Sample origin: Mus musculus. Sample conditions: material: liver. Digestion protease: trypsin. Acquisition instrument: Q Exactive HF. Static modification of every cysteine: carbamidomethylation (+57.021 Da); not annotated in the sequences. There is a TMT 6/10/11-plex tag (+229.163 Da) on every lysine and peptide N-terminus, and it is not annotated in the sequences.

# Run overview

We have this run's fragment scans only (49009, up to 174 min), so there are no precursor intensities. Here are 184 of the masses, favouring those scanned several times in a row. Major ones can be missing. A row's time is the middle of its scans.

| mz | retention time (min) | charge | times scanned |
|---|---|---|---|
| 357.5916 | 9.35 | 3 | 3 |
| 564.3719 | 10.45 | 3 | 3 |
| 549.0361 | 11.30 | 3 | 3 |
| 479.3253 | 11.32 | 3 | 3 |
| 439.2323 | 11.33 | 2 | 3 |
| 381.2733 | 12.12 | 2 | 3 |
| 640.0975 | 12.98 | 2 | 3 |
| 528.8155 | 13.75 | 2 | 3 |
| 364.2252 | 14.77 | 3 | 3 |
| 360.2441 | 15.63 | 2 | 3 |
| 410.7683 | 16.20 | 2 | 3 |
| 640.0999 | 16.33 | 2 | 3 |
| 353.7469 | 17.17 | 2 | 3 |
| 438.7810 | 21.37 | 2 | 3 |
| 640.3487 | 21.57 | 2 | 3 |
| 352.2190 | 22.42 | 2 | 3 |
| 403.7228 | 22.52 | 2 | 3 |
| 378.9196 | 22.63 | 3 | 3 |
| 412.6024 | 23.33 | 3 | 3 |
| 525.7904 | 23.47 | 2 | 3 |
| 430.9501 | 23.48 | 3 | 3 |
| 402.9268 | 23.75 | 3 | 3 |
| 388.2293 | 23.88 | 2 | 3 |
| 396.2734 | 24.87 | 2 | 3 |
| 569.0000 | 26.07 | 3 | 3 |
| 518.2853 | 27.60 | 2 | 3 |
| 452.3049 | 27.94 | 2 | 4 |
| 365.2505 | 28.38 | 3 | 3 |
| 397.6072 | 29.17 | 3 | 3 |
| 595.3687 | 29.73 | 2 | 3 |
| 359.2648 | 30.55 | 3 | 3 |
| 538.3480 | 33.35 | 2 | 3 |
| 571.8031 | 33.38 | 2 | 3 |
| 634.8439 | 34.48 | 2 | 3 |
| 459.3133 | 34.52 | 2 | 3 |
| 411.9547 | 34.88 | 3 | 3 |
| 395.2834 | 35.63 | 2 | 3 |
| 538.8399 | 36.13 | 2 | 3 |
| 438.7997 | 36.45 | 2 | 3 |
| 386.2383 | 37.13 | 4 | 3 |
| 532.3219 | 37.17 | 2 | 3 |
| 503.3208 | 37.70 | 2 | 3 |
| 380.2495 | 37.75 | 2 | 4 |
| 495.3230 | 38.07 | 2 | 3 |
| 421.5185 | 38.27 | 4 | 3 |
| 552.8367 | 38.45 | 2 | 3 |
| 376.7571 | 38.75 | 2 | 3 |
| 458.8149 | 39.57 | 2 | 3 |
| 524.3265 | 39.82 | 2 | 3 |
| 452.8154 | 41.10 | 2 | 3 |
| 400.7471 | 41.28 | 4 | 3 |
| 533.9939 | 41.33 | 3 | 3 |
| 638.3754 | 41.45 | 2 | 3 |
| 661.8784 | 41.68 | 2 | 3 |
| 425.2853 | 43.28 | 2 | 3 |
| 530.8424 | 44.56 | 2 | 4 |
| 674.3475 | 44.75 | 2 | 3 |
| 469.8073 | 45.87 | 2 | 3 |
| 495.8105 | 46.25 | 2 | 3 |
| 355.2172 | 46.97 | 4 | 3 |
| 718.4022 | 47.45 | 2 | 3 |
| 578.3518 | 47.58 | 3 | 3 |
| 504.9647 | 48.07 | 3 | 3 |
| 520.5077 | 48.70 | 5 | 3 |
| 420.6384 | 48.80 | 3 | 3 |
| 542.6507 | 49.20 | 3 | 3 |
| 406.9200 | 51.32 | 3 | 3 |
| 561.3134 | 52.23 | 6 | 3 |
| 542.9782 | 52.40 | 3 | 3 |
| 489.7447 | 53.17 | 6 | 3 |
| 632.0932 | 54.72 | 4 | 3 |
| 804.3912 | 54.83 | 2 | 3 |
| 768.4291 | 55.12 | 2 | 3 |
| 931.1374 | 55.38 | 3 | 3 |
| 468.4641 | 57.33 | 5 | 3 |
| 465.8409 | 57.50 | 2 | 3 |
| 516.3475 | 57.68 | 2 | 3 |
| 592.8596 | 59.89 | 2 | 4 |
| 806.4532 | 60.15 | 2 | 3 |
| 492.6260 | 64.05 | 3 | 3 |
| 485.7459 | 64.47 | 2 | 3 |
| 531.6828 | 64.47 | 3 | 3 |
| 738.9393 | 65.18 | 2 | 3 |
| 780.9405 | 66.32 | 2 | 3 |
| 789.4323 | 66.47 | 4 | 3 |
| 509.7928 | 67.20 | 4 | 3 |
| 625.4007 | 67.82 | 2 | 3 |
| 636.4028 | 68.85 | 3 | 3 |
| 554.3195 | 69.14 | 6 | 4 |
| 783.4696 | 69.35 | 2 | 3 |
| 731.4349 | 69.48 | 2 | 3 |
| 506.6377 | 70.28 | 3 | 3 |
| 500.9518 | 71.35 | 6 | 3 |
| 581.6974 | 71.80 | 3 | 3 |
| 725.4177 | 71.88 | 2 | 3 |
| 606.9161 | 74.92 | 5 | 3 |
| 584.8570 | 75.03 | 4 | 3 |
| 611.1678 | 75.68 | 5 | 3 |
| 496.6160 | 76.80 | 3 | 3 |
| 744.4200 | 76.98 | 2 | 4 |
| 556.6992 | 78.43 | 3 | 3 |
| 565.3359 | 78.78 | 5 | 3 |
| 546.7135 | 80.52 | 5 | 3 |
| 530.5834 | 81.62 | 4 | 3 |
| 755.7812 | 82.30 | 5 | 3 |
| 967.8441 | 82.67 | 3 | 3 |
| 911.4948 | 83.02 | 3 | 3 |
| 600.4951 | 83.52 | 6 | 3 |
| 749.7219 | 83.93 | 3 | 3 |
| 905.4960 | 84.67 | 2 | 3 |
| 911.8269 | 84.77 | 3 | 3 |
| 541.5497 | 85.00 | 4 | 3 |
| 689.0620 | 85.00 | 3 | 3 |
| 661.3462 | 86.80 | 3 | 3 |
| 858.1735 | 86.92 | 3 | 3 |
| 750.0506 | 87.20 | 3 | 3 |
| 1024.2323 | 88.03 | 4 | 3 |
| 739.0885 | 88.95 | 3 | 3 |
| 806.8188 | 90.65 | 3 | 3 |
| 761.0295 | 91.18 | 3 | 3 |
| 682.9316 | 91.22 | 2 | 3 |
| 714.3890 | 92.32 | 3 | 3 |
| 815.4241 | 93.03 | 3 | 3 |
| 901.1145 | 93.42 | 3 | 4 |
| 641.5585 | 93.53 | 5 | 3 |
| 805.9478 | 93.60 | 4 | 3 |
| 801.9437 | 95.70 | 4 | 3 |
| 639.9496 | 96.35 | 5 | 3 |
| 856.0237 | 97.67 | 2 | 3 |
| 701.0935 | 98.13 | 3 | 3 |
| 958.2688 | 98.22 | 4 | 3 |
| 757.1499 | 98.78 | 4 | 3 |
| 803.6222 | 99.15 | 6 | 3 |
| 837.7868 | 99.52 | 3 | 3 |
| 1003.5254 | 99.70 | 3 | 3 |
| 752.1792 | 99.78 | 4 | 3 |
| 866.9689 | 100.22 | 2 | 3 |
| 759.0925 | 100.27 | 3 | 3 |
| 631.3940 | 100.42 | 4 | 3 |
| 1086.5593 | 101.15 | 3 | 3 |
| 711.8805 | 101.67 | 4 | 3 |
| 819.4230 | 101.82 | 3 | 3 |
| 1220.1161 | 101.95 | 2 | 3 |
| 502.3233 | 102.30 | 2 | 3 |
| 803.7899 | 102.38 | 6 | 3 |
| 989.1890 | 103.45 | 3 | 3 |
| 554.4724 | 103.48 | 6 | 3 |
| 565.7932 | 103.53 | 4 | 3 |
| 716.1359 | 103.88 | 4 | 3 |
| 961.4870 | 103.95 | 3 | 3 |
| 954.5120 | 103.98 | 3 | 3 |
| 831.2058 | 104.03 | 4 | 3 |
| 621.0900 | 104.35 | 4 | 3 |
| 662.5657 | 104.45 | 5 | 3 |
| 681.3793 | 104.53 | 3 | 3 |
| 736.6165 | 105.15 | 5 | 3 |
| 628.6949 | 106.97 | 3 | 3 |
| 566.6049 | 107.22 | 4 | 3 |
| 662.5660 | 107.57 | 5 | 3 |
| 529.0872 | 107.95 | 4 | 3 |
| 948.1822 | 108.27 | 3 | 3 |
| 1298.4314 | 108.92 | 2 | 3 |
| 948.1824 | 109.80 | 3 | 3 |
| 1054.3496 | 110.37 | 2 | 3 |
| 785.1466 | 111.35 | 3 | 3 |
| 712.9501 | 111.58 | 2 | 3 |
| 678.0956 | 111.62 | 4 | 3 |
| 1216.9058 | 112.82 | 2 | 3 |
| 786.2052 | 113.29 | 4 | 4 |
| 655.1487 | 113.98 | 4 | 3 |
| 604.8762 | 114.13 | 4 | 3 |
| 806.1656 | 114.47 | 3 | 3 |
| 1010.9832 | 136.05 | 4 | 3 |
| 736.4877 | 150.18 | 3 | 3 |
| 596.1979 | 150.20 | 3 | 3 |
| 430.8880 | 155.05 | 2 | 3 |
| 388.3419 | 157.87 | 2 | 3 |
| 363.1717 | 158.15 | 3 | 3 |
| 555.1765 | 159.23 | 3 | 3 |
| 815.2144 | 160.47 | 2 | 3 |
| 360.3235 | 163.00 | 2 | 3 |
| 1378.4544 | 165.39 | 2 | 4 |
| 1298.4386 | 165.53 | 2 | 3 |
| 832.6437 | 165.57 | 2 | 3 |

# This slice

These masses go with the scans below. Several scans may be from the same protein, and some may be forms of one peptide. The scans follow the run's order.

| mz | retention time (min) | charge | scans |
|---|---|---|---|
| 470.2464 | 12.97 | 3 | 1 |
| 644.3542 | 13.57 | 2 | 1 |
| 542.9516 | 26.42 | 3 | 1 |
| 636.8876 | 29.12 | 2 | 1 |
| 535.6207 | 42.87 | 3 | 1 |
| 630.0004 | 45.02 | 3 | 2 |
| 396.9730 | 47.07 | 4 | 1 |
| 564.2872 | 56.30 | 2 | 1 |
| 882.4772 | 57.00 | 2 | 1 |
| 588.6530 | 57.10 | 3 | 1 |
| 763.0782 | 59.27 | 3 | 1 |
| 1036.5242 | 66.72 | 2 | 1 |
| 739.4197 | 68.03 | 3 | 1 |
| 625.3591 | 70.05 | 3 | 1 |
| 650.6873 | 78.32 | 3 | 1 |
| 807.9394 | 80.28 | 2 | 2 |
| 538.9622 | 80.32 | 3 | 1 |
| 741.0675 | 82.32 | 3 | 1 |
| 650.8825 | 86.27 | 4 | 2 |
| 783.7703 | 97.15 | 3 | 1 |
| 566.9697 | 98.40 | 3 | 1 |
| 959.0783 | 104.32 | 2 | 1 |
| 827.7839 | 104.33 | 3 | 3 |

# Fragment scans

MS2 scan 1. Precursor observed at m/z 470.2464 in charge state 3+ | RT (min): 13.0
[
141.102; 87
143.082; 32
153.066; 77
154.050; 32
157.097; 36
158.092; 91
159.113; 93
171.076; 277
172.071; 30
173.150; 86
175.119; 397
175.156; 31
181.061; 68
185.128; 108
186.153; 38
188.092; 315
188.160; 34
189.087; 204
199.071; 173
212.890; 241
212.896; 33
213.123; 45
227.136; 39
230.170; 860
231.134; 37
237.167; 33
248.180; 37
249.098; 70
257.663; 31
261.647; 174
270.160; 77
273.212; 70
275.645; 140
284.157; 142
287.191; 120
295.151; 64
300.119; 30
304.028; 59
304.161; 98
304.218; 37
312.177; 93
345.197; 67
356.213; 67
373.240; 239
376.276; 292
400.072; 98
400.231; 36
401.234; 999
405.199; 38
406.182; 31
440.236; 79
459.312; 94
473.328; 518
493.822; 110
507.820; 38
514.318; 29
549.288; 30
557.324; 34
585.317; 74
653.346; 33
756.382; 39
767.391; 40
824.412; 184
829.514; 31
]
Top hit: GNPSGGGNVQHR
Probability correct: 99%
From: RNA-binding protein EWS (Ewsr1, Q61545)
Fragment annotation:
158.092,y1-NH3
172.071,internal GGG
175.119,y1
230.170,cleaved tag
287.191,b1
295.151,y2-NH3
312.177,y2
373.240,a2
401.234,b2
440.236,y3
557.324,a4
585.317,b4
653.346,y5
756.382,b7
767.391,y7
824.412,y8

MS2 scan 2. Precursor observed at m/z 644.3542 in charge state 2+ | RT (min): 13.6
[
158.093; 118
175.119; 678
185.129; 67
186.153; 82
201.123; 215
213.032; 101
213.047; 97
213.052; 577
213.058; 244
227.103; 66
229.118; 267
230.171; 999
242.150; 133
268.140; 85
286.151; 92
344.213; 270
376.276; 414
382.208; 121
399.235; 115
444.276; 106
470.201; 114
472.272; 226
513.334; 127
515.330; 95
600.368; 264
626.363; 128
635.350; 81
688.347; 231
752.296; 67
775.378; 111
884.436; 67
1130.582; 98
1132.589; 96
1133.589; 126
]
Top hit: NQSESHK
Probability correct: 99%
From: Early endosome antigen 1 (Eea1, Q8BL66)
Fragment annotation:
230.171,cleaved tag
344.213,b1
376.276,y1
444.276,a2
472.272,b2
513.334,y2
600.368,y3
635.350,precursor-H2O²⁺
688.347,b4
775.378,b5

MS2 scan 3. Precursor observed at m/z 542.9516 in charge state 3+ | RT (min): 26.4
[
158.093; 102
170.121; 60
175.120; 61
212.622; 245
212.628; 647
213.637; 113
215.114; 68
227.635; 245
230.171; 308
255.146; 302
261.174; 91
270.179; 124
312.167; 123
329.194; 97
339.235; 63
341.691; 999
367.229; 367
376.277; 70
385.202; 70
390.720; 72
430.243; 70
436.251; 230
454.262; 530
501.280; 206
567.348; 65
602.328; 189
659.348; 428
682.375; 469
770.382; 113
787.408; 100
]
Top hit: HSLDASQGTATGPR
Probability correct: 99%
From: Pyruvate dehydrogenase protein X component, mitochondrial (Pdhx, Q8BKZ9)
Fragment annotation:
158.093,y1-NH3
175.120,y1
227.635,b2²⁺
230.171,cleaved tag
255.146,y2-NH3
312.167,y3-NH3
329.194,y3
339.235,a1
341.691,b4²⁺
367.229,b1
385.202,y8-H2O²⁺
430.243,y4
436.251,b2-H2O
454.262,b2
501.280,y5
567.348,b3
602.328,y6
659.348,y7
682.375,b4
770.382,y8-NH3
787.408,y8

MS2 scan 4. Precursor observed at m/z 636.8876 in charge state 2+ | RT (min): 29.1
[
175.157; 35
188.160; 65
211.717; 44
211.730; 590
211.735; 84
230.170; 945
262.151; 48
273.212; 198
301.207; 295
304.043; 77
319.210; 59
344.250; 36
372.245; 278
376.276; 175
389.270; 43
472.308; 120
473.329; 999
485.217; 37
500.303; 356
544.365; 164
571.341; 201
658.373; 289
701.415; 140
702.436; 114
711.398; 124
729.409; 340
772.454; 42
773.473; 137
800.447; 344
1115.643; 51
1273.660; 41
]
Top hit: AAQASAAPK
Probability correct: 99%
From: ATP synthase F(1) complex catalytic subunit beta, mitochondrial (Atp5f1b, P56480)
Fragment annotation:
230.170,cleaved tag
273.212,a1
301.207,b1
344.250,a2
372.245,b2
376.276,y1
472.308,a3
473.329,y2
500.303,b3
544.365,y3
571.341,b4
658.373,b5
701.415,a6
702.436,y5
711.398,b6-H2O
729.409,b6
772.454,a7
773.473,y6
800.447,b7

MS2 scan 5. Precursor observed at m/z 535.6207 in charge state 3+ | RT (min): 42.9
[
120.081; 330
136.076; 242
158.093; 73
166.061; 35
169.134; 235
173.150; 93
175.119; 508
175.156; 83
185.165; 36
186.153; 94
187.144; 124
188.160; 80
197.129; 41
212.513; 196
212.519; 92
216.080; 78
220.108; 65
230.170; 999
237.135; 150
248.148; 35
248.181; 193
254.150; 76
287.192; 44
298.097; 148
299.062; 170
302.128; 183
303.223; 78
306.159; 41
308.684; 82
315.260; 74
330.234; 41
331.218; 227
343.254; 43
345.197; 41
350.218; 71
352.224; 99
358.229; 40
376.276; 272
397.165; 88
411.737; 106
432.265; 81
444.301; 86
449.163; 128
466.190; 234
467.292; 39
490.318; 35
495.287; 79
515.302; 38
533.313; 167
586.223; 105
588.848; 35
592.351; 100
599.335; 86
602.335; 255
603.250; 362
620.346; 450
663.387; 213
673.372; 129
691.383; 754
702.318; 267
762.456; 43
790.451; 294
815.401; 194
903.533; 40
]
Top hit: TTTSAVIVHCMR
Probability correct: 99%
From: Carboxylesterase 1F (Ces1f, Q91WU0)
Fragment annotation:
158.093,y1-NH3
175.119,y1
230.170,cleaved tag
237.135,internal VH
298.097,internal HC
302.128,y4²⁺
303.223,a1
306.159,y2
331.218,b1
350.218,internal IVH
397.165,internal VHC
432.265,b2
449.163,y3-NH3
466.190,y3
515.302,b3-H2O
533.313,b3
586.223,y4-NH3
592.351,a4
602.335,b4-H2O
603.250,y4
620.346,b4
663.387,a5
673.372,b5-H2O
691.383,b5
702.318,y5
762.456,a6
790.451,b6
815.401,y6
903.533,b7

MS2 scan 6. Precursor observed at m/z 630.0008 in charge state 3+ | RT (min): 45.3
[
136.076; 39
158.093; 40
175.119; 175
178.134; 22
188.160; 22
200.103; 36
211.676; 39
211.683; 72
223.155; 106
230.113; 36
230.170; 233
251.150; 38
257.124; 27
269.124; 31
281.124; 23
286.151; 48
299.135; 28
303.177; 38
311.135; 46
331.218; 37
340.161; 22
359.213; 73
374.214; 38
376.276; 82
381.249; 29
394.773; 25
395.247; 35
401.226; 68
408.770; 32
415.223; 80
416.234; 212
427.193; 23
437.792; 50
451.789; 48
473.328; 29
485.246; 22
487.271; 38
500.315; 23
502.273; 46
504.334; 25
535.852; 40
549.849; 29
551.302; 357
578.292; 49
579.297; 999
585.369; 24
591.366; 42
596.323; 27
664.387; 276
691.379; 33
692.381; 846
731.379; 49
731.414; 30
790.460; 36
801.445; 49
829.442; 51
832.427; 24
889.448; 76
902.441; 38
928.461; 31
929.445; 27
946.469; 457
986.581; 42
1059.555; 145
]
Top hit: EGYLHIGGTTQQAQR
Probability correct: 99%
From: Carboxylesterase 1F (Ces1f, Q91WU0)
Fragment annotation:
136.076,imm(Y)
158.093,y1-NH3
175.119,y1
200.103,internal QA
223.155,internal LH-CO
230.113,internal TQ
230.170,cleaved tag
251.150,internal LH
257.124,internal QQ
286.151,y2-NH3
303.177,y2
331.218,a1
359.213,b1
374.214,y3
415.223,b5²⁺
416.234,b2
485.246,y4-NH3
502.273,y4
551.302,a3
579.297,b3
664.387,a4
692.381,b4
731.379,y6
801.445,a5
829.442,b5
832.427,y7
889.448,y8
928.461,y9-H2O
929.445,y9-NH3
946.469,y9
1059.555,y10

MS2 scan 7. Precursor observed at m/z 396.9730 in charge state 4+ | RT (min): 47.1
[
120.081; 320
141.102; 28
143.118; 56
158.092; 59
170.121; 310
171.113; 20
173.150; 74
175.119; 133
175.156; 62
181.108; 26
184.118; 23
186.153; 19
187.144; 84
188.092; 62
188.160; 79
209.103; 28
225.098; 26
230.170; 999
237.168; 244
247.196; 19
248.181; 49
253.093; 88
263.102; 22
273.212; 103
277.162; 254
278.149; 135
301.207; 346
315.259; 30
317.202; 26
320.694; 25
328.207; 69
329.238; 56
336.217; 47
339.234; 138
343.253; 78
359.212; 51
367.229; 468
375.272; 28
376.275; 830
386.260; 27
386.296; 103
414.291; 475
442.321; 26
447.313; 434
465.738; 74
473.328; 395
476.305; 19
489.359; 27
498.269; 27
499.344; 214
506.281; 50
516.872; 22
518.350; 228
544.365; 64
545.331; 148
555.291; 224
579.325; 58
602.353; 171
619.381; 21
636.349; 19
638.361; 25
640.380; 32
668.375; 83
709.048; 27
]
Top hit: HMGLFDHAAK
Probability correct: 99%
From: Isocitrate dehydrogenase [NAD] subunit alpha, mitochondrial (Idh3a, Q9D6R2)
Fragment annotation:
120.081,imm(F)
184.118,b1²⁺
230.170,cleaved tag
278.149,b3²⁺
328.207,y4²⁺
339.234,a1
367.229,b1
376.275,y1
447.313,y2
465.738,b6²⁺
498.269,b2
518.350,y3
555.291,b3
640.380,a4
668.375,b4

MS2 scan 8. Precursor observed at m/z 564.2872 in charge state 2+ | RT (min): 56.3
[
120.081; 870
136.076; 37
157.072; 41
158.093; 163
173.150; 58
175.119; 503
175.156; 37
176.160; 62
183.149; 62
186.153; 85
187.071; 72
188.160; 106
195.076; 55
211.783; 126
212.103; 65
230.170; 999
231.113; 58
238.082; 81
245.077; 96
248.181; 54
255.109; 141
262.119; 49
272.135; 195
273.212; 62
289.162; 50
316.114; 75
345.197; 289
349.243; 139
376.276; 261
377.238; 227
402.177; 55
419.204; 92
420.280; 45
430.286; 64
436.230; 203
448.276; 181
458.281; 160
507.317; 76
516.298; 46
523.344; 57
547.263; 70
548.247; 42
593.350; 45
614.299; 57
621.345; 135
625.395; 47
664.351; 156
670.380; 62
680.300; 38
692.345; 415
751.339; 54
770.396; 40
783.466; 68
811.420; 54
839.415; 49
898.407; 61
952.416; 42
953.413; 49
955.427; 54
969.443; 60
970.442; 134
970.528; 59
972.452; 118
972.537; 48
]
Top hit: FADEFNR
Probability correct: 98%
From: Serine hydrolase BPHL (Bphl, Q8R164)
Fragment annotation:
120.081,imm(F)
158.093,y1-NH3
175.119,y1
187.071,internal AD
230.170,cleaved tag
245.077,internal DE
262.119,internal FN
272.135,y2-NH3
289.162,y2
316.114,internal ADE
349.243,a1
377.238,b1
419.204,y3-NH3
420.280,a2
436.230,y3
448.276,b2
547.263,y4-H2O
548.247,y4-NH3
664.351,a4
680.300,y5
692.345,b4
751.339,y6
811.420,a5
839.415,b5

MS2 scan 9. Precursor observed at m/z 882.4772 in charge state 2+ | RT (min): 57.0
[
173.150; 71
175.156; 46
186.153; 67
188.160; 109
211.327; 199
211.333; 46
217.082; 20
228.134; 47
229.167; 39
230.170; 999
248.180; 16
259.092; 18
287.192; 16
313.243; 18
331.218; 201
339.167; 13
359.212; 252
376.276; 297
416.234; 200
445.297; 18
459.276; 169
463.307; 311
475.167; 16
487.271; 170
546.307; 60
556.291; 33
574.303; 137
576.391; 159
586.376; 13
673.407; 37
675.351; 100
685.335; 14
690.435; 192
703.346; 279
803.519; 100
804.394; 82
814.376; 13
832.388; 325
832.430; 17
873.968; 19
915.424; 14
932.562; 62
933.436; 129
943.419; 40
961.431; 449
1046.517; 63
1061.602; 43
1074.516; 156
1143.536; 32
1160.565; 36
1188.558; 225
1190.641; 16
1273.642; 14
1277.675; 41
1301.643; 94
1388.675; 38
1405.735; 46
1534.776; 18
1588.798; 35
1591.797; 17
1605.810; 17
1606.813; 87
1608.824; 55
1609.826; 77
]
Top hit: EGASEEEINLSK
Probability correct: 99%
From: Carboxylesterase 1F (Ces1f, Q91WU0) (or a close relative)
Fragment annotation:
217.082,internal SE
228.134,internal IN
230.170,cleaved tag
259.092,internal EE
331.218,a1
359.212,b1
376.276,y1
416.234,b2
445.297,y2-H2O
459.276,a3
463.307,y2
475.167,internal SEEE
487.271,b3
546.307,a4
556.291,b4-H2O
574.303,b4
576.391,y3
673.407,y4-NH3
675.351,a5
685.335,b5-H2O
690.435,y4
703.346,b5
803.519,y5
804.394,a6
814.376,b6-H2O
832.388,b6
873.968,precursor-NH3²⁺
932.562,y6
933.436,a7
943.419,b7-H2O
961.431,b7
1046.517,a8
1061.602,y7
1074.516,b8
1160.565,a9
1188.558,b9
1190.641,y8
1273.642,a10
1277.675,y9
1301.643,b10
1388.675,b11
1405.735,y11

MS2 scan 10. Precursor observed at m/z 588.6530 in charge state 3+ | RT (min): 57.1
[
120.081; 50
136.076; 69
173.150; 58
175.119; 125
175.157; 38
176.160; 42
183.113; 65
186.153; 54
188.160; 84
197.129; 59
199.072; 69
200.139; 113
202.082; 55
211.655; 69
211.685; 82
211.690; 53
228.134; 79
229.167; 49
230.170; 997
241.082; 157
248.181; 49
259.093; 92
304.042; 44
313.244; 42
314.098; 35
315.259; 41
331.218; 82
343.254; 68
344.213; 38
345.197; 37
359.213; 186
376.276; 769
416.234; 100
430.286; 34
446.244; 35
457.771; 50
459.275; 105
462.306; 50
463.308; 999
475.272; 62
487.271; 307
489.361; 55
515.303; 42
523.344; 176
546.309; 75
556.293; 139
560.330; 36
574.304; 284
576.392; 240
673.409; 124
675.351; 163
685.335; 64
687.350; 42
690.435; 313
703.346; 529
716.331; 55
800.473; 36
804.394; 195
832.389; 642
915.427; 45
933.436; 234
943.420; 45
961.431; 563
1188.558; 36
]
Same neutral mass as scan 9, at another charge and at about the same time. The peaks in common include that scan's b5, b6, b7, b9, y1, y2, y3 and y4.
Top hit: EGASEEEINLSK
Probability correct: 99%
From: Carboxylesterase 1F (Ces1f, Q91WU0) (or a close relative)
Fragment annotation:
200.139,internal IN-CO
228.134,internal IN
230.170,cleaved tag
241.082,internal EE-H2O
259.093,internal EE
331.218,a1
359.213,b1
376.276,y1
416.234,b2
459.275,a3
463.308,y2
487.271,b3
546.309,a4
556.293,b4-H2O
574.304,b4
576.392,y3
673.409,y4-NH3
675.351,a5
685.335,b5-H2O
690.435,y4
703.346,b5
804.394,a6
832.389,b6
933.436,a7
943.420,b7-H2O
961.431,b7
1188.558,b9

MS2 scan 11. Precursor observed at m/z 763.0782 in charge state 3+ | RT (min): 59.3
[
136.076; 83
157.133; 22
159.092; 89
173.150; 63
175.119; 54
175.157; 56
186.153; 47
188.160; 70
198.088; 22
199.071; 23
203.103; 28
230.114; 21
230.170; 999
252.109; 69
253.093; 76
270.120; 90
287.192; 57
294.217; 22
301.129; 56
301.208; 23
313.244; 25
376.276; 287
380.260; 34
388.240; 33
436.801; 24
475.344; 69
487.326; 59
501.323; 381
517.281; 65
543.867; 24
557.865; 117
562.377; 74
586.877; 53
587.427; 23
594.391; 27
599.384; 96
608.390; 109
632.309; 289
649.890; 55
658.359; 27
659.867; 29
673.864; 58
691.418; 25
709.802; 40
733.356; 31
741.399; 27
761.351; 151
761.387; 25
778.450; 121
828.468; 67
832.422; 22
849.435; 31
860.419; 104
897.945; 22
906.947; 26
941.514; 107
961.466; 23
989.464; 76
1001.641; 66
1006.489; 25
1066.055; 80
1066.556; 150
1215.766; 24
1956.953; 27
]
Top hit: GTEDEVEKYSESVK
Probability correct: 99%
From: Tropomyosin beta chain (Tpm2, P58774)
Fragment annotation:
136.076,imm(Y)
230.170,cleaved tag
287.192,b1
376.276,y1
388.240,b2
475.344,y2
517.281,b3
562.377,y3
632.309,b4
649.890,y7²⁺
673.864,b8²⁺
691.418,y4
733.356,a5
761.351,b5
778.450,y5
828.468,y10²⁺
832.422,a6
860.419,b6
897.945,b12-H2O²⁺
906.947,b12²⁺
941.514,y6
961.466,a7
989.464,b7

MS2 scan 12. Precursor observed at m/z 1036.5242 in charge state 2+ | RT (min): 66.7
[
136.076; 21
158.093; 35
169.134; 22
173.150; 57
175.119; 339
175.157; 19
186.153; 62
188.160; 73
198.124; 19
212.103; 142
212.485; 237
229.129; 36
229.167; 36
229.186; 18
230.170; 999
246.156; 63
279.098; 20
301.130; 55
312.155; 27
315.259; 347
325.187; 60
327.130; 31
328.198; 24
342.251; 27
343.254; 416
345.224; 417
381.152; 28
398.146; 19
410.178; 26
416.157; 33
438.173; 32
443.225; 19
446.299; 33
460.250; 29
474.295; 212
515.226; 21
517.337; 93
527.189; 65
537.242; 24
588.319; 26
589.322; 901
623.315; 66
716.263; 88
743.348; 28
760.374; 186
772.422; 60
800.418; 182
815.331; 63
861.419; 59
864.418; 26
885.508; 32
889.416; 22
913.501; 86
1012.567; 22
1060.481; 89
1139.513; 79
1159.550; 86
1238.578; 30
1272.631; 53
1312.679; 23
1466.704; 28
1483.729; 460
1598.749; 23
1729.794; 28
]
Top hit: IMDPNIVGNEHYDVAR
Probability correct: 99%
From: ATP synthase F(1) complex catalytic subunit beta, mitochondrial (Atp5f1b, P56480)
Fragment annotation:
136.076,imm(Y)
158.093,y1-NH3
175.119,y1
212.103,internal PN
229.129,y2-NH3
230.170,cleaved tag
246.156,y2
279.098,internal YD
301.130,internal HY
315.259,a1
325.187,internal PNI
327.130,internal DPN
328.198,y3-NH3
343.254,b1
345.224,y3
381.152,internal NEH
416.157,internal HYD
438.173,internal GNEH
443.225,y4-NH3
446.299,a2
460.250,y4
474.295,b2
515.226,internal HYDV
589.322,b3
623.315,y5
743.348,y6-NH3
760.374,y6
772.422,a5
800.418,b5
864.418,b13²⁺
885.508,a6
889.416,y7
913.501,b6
1012.567,b7
1060.481,y9
1159.550,y10
1272.631,y11
1312.679,b10
1466.704,y13-NH3
1483.729,y13
1598.749,y14
1729.794,y15

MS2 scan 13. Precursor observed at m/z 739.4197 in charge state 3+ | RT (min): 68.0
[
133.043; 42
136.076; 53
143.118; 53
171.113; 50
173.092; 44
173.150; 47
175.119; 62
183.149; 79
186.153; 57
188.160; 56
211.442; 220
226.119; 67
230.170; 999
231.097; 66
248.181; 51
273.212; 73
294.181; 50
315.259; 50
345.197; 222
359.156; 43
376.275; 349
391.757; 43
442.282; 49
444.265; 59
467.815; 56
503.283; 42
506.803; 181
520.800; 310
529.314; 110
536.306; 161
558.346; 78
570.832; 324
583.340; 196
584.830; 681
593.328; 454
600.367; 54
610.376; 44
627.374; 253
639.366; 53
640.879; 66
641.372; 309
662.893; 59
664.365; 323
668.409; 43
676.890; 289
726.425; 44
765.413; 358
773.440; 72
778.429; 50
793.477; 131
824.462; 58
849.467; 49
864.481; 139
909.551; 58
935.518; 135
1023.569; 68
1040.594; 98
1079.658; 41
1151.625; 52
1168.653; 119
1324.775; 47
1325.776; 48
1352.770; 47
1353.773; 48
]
Top hit: DVRPITEQIAVTAGCK
Probability correct: 99%
From: Carboxylesterase 1F (Ces1f, Q91WU0)
Fragment annotation:
133.043,imm(C(cam))
143.118,internal AV-CO
171.113,internal AV
173.092,internal TA
230.170,cleaved tag
231.097,internal TE
345.197,b1
359.156,internal TEQ
376.275,y1
444.265,b2
520.800,b7²⁺
536.306,y2
583.340,b3-NH3
584.830,b8²⁺
593.328,y3
600.367,b3
641.372,b9²⁺
664.365,y4
676.890,b10²⁺
726.425,b11²⁺
765.413,y5
793.477,b5-NH3
864.481,y6
935.518,y7
1023.569,b7-NH3
1040.594,b7
1151.625,b8-NH3
1168.653,b8
1324.775,a10
1325.776,a10+i
1352.770,b10
1353.773,b10+i

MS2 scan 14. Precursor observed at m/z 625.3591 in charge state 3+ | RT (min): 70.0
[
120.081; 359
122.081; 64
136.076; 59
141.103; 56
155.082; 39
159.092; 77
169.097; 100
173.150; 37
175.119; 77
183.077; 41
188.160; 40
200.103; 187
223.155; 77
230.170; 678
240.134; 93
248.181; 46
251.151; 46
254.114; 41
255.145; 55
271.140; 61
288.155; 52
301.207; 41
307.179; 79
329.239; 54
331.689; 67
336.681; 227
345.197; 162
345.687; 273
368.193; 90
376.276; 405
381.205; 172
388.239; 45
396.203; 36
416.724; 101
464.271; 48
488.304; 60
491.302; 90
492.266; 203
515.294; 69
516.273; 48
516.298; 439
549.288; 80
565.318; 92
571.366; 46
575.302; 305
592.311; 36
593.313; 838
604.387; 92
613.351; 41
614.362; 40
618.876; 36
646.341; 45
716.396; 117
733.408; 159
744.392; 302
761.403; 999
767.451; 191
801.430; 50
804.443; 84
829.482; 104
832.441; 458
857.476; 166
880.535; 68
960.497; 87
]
Top hit: TGQPMIHIYLDK
Probability correct: 99%
From: RNA-binding protein EWS (Ewsr1, Q61545)
Fragment annotation:
136.076,imm(Y)
230.170,cleaved tag
376.276,y1
388.239,b2
488.304,a3
491.302,y2
516.298,b3
604.387,y3
613.351,b4
716.396,a5
744.392,b5
767.451,y4
829.482,a6
857.476,b6
880.535,y5

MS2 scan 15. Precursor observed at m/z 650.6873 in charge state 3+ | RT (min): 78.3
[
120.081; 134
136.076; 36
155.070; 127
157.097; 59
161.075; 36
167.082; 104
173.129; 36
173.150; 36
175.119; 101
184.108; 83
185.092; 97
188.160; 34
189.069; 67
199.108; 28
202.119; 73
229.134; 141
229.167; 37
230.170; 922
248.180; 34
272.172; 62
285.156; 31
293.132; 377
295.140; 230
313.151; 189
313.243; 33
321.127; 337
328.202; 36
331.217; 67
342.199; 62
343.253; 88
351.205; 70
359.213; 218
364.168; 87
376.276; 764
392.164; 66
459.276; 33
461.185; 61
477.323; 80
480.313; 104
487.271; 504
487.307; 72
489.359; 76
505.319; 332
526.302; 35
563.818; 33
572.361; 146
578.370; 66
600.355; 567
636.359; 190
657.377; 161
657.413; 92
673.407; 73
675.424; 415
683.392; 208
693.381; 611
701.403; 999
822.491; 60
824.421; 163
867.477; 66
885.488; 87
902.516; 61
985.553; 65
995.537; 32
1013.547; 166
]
Top hit: EQLTPSQLMGMEK
Probability correct: 99%
From: Transcription factor A, mitochondrial (Tfam, P40630)
Fragment annotation:
157.097,internal PS-CO
161.075,internal MG-CO
167.082,internal PS-H2O
185.092,internal PS
189.069,internal MG
199.108,internal TP
230.170,cleaved tag
295.140,internal PSQ-H2O
313.151,internal PSQ
331.217,a1
359.213,b1
376.276,y1
459.276,a2
487.271,b2
487.307,y2-H2O
505.319,y2
572.361,a3
600.355,b3
636.359,y3
673.407,a4
683.392,b4-H2O
693.381,y4
701.403,b4
824.421,y5
867.477,b6-H2O
885.488,b6
985.553,a7
995.537,b7-H2O
1013.547,b7

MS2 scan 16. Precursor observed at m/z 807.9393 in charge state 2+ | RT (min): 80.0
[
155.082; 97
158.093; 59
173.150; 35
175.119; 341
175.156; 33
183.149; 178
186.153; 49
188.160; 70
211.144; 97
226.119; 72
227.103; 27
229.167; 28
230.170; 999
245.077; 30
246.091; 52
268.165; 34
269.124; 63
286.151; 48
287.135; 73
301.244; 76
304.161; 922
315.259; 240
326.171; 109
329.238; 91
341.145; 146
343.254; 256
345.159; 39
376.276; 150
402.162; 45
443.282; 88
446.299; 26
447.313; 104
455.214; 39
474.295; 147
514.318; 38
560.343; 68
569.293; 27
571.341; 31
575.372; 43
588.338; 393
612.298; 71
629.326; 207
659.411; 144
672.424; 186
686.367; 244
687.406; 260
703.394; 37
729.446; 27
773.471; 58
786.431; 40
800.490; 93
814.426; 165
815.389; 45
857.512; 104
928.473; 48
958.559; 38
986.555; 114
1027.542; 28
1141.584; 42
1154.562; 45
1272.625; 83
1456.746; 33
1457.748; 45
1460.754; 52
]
Top hit: IMNVIGEPIDER
Probability correct: 99%
From: ATP synthase F(1) complex catalytic subunit beta, mitochondrial (Atp5f1b, P56480)
Fragment annotation:
158.093,y1-NH3
175.119,y1
183.149,internal PI-CO
211.144,internal PI
227.103,internal EP
230.170,cleaved tag
245.077,internal DE
246.091,internal MN
286.151,y2-H2O
287.135,y2-NH3
304.161,y2
315.259,a1
326.171,internal PID
343.254,b1
345.159,internal MNV
402.162,y3-NH3
446.299,a2
455.214,internal EPID
474.295,b2
560.343,a3
588.338,b3
612.298,y5-NH3
629.326,y5
659.411,a4
687.406,b4
800.490,b5
815.389,y7
857.512,b6
928.473,y8
958.559,a7
986.555,b7
1027.542,y9
1141.584,y10
1272.625,y11
Probable co-eluting peptide: VNAGDQPGADLGPLITPQAK (3+, m/z 807.46): y1 376.276, b2 443.282, y2 447.313, b3 514.318, b4 571.341, y3 575.372, y4 672.424, b5 686.367, y5 773.471, b6 814.426, b10 1154.562

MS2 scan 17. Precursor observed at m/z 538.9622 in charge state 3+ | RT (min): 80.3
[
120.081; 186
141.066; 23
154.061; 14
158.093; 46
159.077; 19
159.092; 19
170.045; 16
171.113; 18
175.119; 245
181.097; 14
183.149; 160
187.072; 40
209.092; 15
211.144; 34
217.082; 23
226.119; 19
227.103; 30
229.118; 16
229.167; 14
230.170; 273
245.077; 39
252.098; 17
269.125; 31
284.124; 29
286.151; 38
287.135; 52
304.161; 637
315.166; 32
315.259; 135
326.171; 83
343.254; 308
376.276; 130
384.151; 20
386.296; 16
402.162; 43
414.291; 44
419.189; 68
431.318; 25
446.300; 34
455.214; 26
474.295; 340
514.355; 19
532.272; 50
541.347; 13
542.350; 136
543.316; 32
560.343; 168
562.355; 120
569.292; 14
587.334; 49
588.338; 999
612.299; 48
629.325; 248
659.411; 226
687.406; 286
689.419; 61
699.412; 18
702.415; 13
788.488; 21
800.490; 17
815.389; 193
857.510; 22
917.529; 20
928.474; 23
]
Same neutral mass as scan 16, in a different charge state and at about the same time. The peaks in common include that scan's b4, b5, b6, y1, y2, y5, y7 and y8.
Top hit: IMNVIGEPIDER
Probability correct: 99%
From: ATP synthase F(1) complex catalytic subunit beta, mitochondrial (Atp5f1b, P56480)
Fragment annotation:
158.093,y1-NH3
159.077,internal GE-CO
171.113,internal IG
175.119,y1
183.149,internal PI-CO
187.072,internal GE
209.092,internal EP-H2O
211.144,internal PI
217.082,internal DE-CO
227.103,internal EP
229.118,internal ID
230.170,cleaved tag
245.077,internal DE
284.124,internal GEP
286.151,y2-H2O
287.135,y2-NH3
304.161,y2
315.166,y5²⁺
315.259,a1
326.171,internal PID
343.254,b1
402.162,y3-NH3
419.189,y3
446.300,a2
455.214,internal EPID
474.295,b2
532.272,y4
560.343,a3
588.338,b3
612.299,y5-NH3
629.325,y5
659.411,a4
687.406,b4
800.490,b5
815.389,y7
857.510,b6
928.474,y8

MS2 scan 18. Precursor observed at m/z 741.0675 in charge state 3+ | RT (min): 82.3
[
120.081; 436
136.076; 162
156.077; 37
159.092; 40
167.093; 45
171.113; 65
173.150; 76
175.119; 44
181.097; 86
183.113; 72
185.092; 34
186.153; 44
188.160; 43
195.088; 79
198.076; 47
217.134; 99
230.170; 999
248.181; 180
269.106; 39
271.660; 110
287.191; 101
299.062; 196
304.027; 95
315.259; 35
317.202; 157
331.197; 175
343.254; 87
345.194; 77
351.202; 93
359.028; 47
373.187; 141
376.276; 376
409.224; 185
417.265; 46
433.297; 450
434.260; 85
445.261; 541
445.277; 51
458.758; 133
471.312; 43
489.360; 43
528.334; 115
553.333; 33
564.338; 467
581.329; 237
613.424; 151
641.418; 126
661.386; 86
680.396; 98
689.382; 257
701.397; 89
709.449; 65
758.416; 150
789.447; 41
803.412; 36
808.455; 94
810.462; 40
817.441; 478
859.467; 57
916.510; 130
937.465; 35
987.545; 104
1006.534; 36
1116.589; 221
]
Top hit: SQPFQVAEVFTGHMGK
Probability correct: 99%
From: ATP synthase F(1) complex catalytic subunit beta, mitochondrial (Atp5f1b, P56480)
Fragment annotation:
120.081,imm(F)
167.093,internal GH-CO
171.113,internal VA
195.088,internal GH
230.170,cleaved tag
269.106,internal HM
317.202,b1
351.202,y4²⁺
373.187,internal QPF
376.276,y1
417.265,a2
433.297,y2
445.261,b2
564.338,y3
661.386,a4
689.382,b4
701.397,y4
758.416,y5
789.447,a5
817.441,b5
859.467,y6
916.510,b6
987.545,b7
1006.534,y7
1116.589,b8

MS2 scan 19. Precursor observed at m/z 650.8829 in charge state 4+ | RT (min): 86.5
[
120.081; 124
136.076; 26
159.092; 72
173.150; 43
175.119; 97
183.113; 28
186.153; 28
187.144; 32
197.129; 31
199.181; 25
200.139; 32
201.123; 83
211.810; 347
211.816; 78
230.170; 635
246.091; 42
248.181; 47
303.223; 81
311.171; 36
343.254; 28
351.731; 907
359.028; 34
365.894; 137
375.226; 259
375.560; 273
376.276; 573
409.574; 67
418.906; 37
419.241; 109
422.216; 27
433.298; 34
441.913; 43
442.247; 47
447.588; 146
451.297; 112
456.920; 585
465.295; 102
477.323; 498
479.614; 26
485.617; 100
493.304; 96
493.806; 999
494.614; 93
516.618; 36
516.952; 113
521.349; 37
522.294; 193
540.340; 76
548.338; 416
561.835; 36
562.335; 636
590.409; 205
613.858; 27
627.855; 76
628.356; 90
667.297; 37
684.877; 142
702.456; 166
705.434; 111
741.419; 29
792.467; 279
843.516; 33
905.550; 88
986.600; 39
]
Top hit: KN[+0.9840]GGLGHMNITLLSDITK
Probability correct: 99%
From: Thioredoxin-dependent peroxide reductase, mitochondrial (Prdx3, P20108)
Fragment annotation:
183.113,internal LS-H2O
201.123,internal LS
230.170,cleaved tag
246.091,internal MN
351.731,b2²⁺
375.226,b7³⁺
375.560,b7³⁺+i
376.276,y1
418.906,b8³⁺
456.920,b9³⁺
465.295,b5²⁺
477.323,y2
493.806,b6²⁺
494.614,b10³⁺
562.335,b7²⁺
590.409,y3
627.855,b8²⁺
628.356,b8²⁺+i
684.877,b9²⁺
702.456,b2
705.434,y4
741.419,b10²⁺
792.467,y5
905.550,y6
986.600,b6

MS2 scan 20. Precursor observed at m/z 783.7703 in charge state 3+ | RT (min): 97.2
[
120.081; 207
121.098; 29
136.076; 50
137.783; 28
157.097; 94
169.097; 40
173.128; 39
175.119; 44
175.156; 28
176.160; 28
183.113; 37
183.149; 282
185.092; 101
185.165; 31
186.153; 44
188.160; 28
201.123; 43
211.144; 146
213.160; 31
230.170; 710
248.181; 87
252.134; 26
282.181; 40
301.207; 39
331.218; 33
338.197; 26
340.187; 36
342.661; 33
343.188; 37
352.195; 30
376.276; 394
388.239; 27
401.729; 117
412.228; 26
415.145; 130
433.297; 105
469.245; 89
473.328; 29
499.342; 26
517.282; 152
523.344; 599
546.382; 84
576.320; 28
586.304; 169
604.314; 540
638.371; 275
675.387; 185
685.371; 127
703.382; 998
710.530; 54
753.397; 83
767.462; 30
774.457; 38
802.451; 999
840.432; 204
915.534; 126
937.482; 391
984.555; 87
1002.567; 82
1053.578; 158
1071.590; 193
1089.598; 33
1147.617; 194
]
Top hit: TGESVVLSSIPLPSDDFK
Probability correct: 99%
From: Palmdelphin (Palmd, Q9JHU2)
Fragment annotation:
120.081,imm(F)
157.097,internal PS-CO
173.128,internal LS-CO
183.113,internal LS-H2O
183.149,internal IP-CO
185.092,internal PS
185.165,internal VL-CO
201.123,internal LS
211.144,internal IP
213.160,internal VL
230.170,cleaved tag
331.218,b1
376.276,y1
388.239,b2
415.145,internal PSDD
469.245,y6²⁺
517.282,b3
523.344,y2
576.320,a4
586.304,b4-H2O
604.314,b4
638.371,y3
675.387,a5
685.371,b5-H2O
703.382,b5
753.397,y4
774.457,a6
802.451,b6
840.432,y5
915.534,b7
937.482,y6
984.555,b8-H2O
1002.567,b8
1071.590,b9-H2O
1089.598,b9
1147.617,y8

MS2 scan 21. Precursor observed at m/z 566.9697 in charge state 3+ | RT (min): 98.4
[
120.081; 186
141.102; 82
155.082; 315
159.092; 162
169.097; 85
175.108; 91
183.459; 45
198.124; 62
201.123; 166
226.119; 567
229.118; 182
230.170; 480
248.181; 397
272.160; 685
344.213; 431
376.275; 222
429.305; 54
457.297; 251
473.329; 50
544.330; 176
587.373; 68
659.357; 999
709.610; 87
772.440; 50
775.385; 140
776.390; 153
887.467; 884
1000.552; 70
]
Top hit: NLSDIDLMAPQPGV
Probability correct: 99%
From: Mitochondrial import receptor subunit TOM6 homolog (Tomm6, Q9CQN3)
Fragment annotation:
141.102,internal AP-CO
155.082,internal PG
169.097,internal AP
175.108,y2
198.124,internal PQ-CO
201.123,internal LS
226.119,internal PQ
229.118,internal DI
230.170,cleaved tag
272.160,y3
344.213,b1
429.305,a2
457.297,b2
544.330,b3
659.357,b4
772.440,b5
887.467,b6
1000.552,b7

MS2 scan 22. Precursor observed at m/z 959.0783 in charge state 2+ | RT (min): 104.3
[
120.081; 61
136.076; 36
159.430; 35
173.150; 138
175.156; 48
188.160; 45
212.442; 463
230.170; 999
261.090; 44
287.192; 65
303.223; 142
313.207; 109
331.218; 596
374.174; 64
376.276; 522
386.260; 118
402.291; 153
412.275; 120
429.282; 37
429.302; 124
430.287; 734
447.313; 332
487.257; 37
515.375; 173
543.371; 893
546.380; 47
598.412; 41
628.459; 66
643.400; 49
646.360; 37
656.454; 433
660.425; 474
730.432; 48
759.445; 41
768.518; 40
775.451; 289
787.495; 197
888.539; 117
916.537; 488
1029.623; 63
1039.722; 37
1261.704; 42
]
Top hit: TVLIMELIN[+0.9840]NVAK
Probability correct: 99%
From: ATP synthase F(1) complex catalytic subunit beta, mitochondrial (Atp5f1b, P56480)
Fragment annotation:
230.170,cleaved tag
261.090,internal ME
303.223,a1
331.218,b1
374.174,internal IME
376.276,y1
402.291,a2
412.275,b2-H2O
429.302,y2-H2O
430.287,b2
447.313,y2
487.257,internal LIME
515.375,a3
543.371,b3
546.380,y3
628.459,a4
643.400,y4-NH3
656.454,b4
660.425,y4
775.451,y5
787.495,b5
888.539,y6
916.537,b6
1029.623,b7
1261.704,y9

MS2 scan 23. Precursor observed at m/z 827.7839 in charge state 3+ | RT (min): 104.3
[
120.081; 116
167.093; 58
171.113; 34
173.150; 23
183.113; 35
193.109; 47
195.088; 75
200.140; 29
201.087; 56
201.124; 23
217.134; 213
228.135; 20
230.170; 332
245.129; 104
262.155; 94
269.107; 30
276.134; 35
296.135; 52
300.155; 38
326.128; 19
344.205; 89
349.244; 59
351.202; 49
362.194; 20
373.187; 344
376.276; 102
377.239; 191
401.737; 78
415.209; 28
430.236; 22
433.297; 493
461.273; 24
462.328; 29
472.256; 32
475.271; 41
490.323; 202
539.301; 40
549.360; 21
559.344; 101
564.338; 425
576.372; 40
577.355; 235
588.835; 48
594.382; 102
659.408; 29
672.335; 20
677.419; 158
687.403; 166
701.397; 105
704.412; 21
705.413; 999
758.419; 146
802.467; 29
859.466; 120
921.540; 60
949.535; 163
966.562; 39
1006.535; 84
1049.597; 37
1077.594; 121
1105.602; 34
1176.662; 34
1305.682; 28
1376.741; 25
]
Against scan 18, the neutral mass is about 260.15 Da heavier. Recurring here: scan 18's y1, y2, y3, y4, y4²⁺, y5, y6 and y7. Shifted by that mass: that scan's b1 to 577.355 (b3 here), b2 to 705.413 (b4 here), b4 to 949.535 (b6 here), b5 to 1077.594 (b7 here), b6 to 1176.662 (b8 here).
Top hit: FLSQPFQVAEVFTGHMGK
Probability correct: 99%
From: ATP synthase F(1) complex catalytic subunit beta, mitochondrial (Atp5f1b, P56480)
Fragment annotation:
120.081,imm(F)
167.093,internal GH-CO
171.113,internal VA
183.113,internal LS-H2O
195.088,internal GH
200.140,internal QV-CO
201.087,internal AE
201.124,internal LS
217.134,internal PF-CO
228.135,internal QV
230.170,cleaved tag
245.129,internal PF
269.107,internal HM
276.134,internal FQ
296.135,internal TGH
300.155,internal VAE
326.128,internal GHM
349.244,a1
351.202,y4²⁺
373.187,internal QPF
376.276,y1
377.239,b1
430.236,y6²⁺
433.297,y2
462.328,a2
472.256,internal PFQV
490.323,b2
549.360,a3
559.344,b3-H2O
564.338,y3
577.355,b3
672.335,internal PFQVAE
677.419,a4
687.403,b4-H2O
701.397,y4
705.413,b4
758.419,y5
802.467,b5
859.466,y6
921.540,a6
949.535,b6
1006.535,y7
1049.597,a7
1077.594,b7
1105.602,y8
1176.662,b8
1305.682,y10
1376.741,b10

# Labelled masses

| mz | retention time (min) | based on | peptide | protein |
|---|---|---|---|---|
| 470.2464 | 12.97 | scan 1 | GNPSGGGNVQHR | Ewsr1 |
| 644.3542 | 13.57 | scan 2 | NQSESHK | Eea1 |
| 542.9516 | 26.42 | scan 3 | HSLDASQGTATGPR | Pdhx |
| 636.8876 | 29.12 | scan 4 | AAQASAAPK | Atp5f1b |
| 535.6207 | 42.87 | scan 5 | TTTSAVIVHCMR | Ces1f |
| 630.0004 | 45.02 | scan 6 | EGYLHIGGTTQQAQR | Ces1f |
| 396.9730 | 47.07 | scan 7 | HMGLFDHAAK | Idh3a |
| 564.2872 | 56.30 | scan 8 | FADEFNR | Bphl |
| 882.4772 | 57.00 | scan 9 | EGASEEEINLSK | Ces1f (or a close relative) |
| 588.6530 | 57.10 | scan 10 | EGASEEEINLSK | Ces1f (or a close relative) |
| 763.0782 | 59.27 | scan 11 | GTEDEVEKYSESVK | Tpm2 |
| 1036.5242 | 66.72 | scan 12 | IMDPNIVGNEHYDVAR | Atp5f1b |
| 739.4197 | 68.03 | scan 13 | DVRPITEQIAVTAGCK | Ces1f |
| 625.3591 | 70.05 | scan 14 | TGQPMIHIYLDK | Ewsr1 |
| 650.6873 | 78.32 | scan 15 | EQLTPSQLMGMEK | Tfam |
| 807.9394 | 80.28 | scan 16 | IMNVIGEPIDER | Atp5f1b |
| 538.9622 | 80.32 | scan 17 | IMNVIGEPIDER | Atp5f1b |
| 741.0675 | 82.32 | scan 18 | SQPFQVAEVFTGHMGK | Atp5f1b |
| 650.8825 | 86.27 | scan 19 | KN[+0.9840]GGLGHMNITLLSDITK | Prdx3 |
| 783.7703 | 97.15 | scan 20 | TGESVVLSSIPLPSDDFK | Palmd |
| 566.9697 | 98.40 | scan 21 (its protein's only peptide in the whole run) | NLSDIDLMAPQPGV | Tomm6 (rests on one peptide) |
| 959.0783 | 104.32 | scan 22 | TVLIMELIN[+0.9840]NVAK | Atp5f1b |
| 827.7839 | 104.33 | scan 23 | FLSQPFQVAEVFTGHMGK | Atp5f1b |

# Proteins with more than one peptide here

- Scans 1 and 14: 2 peptides of RNA-binding protein EWS (Ewsr1, Q61545). These scans cover residues 392-403 and 506-517 of its 655 residues.
- Scans 4, 12, 16, 17, 18, 22 and 23: 6 peptides of ATP synthase F(1) complex catalytic subunit beta, mitochondrial (Atp5f1b, P56480). These scans cover residues 47-55, 144-155, 213-225, 407-422 and 463-480 of its 529 residues.
- Scans 5, 6, 9, 10 and 13: 4 peptides of Carboxylesterase 1F (Ces1f, Q91WU0). These scans cover residues 259-286, 481-492 and 522-536 of its 561 residues. 1 of the peptides could also come from a close relative.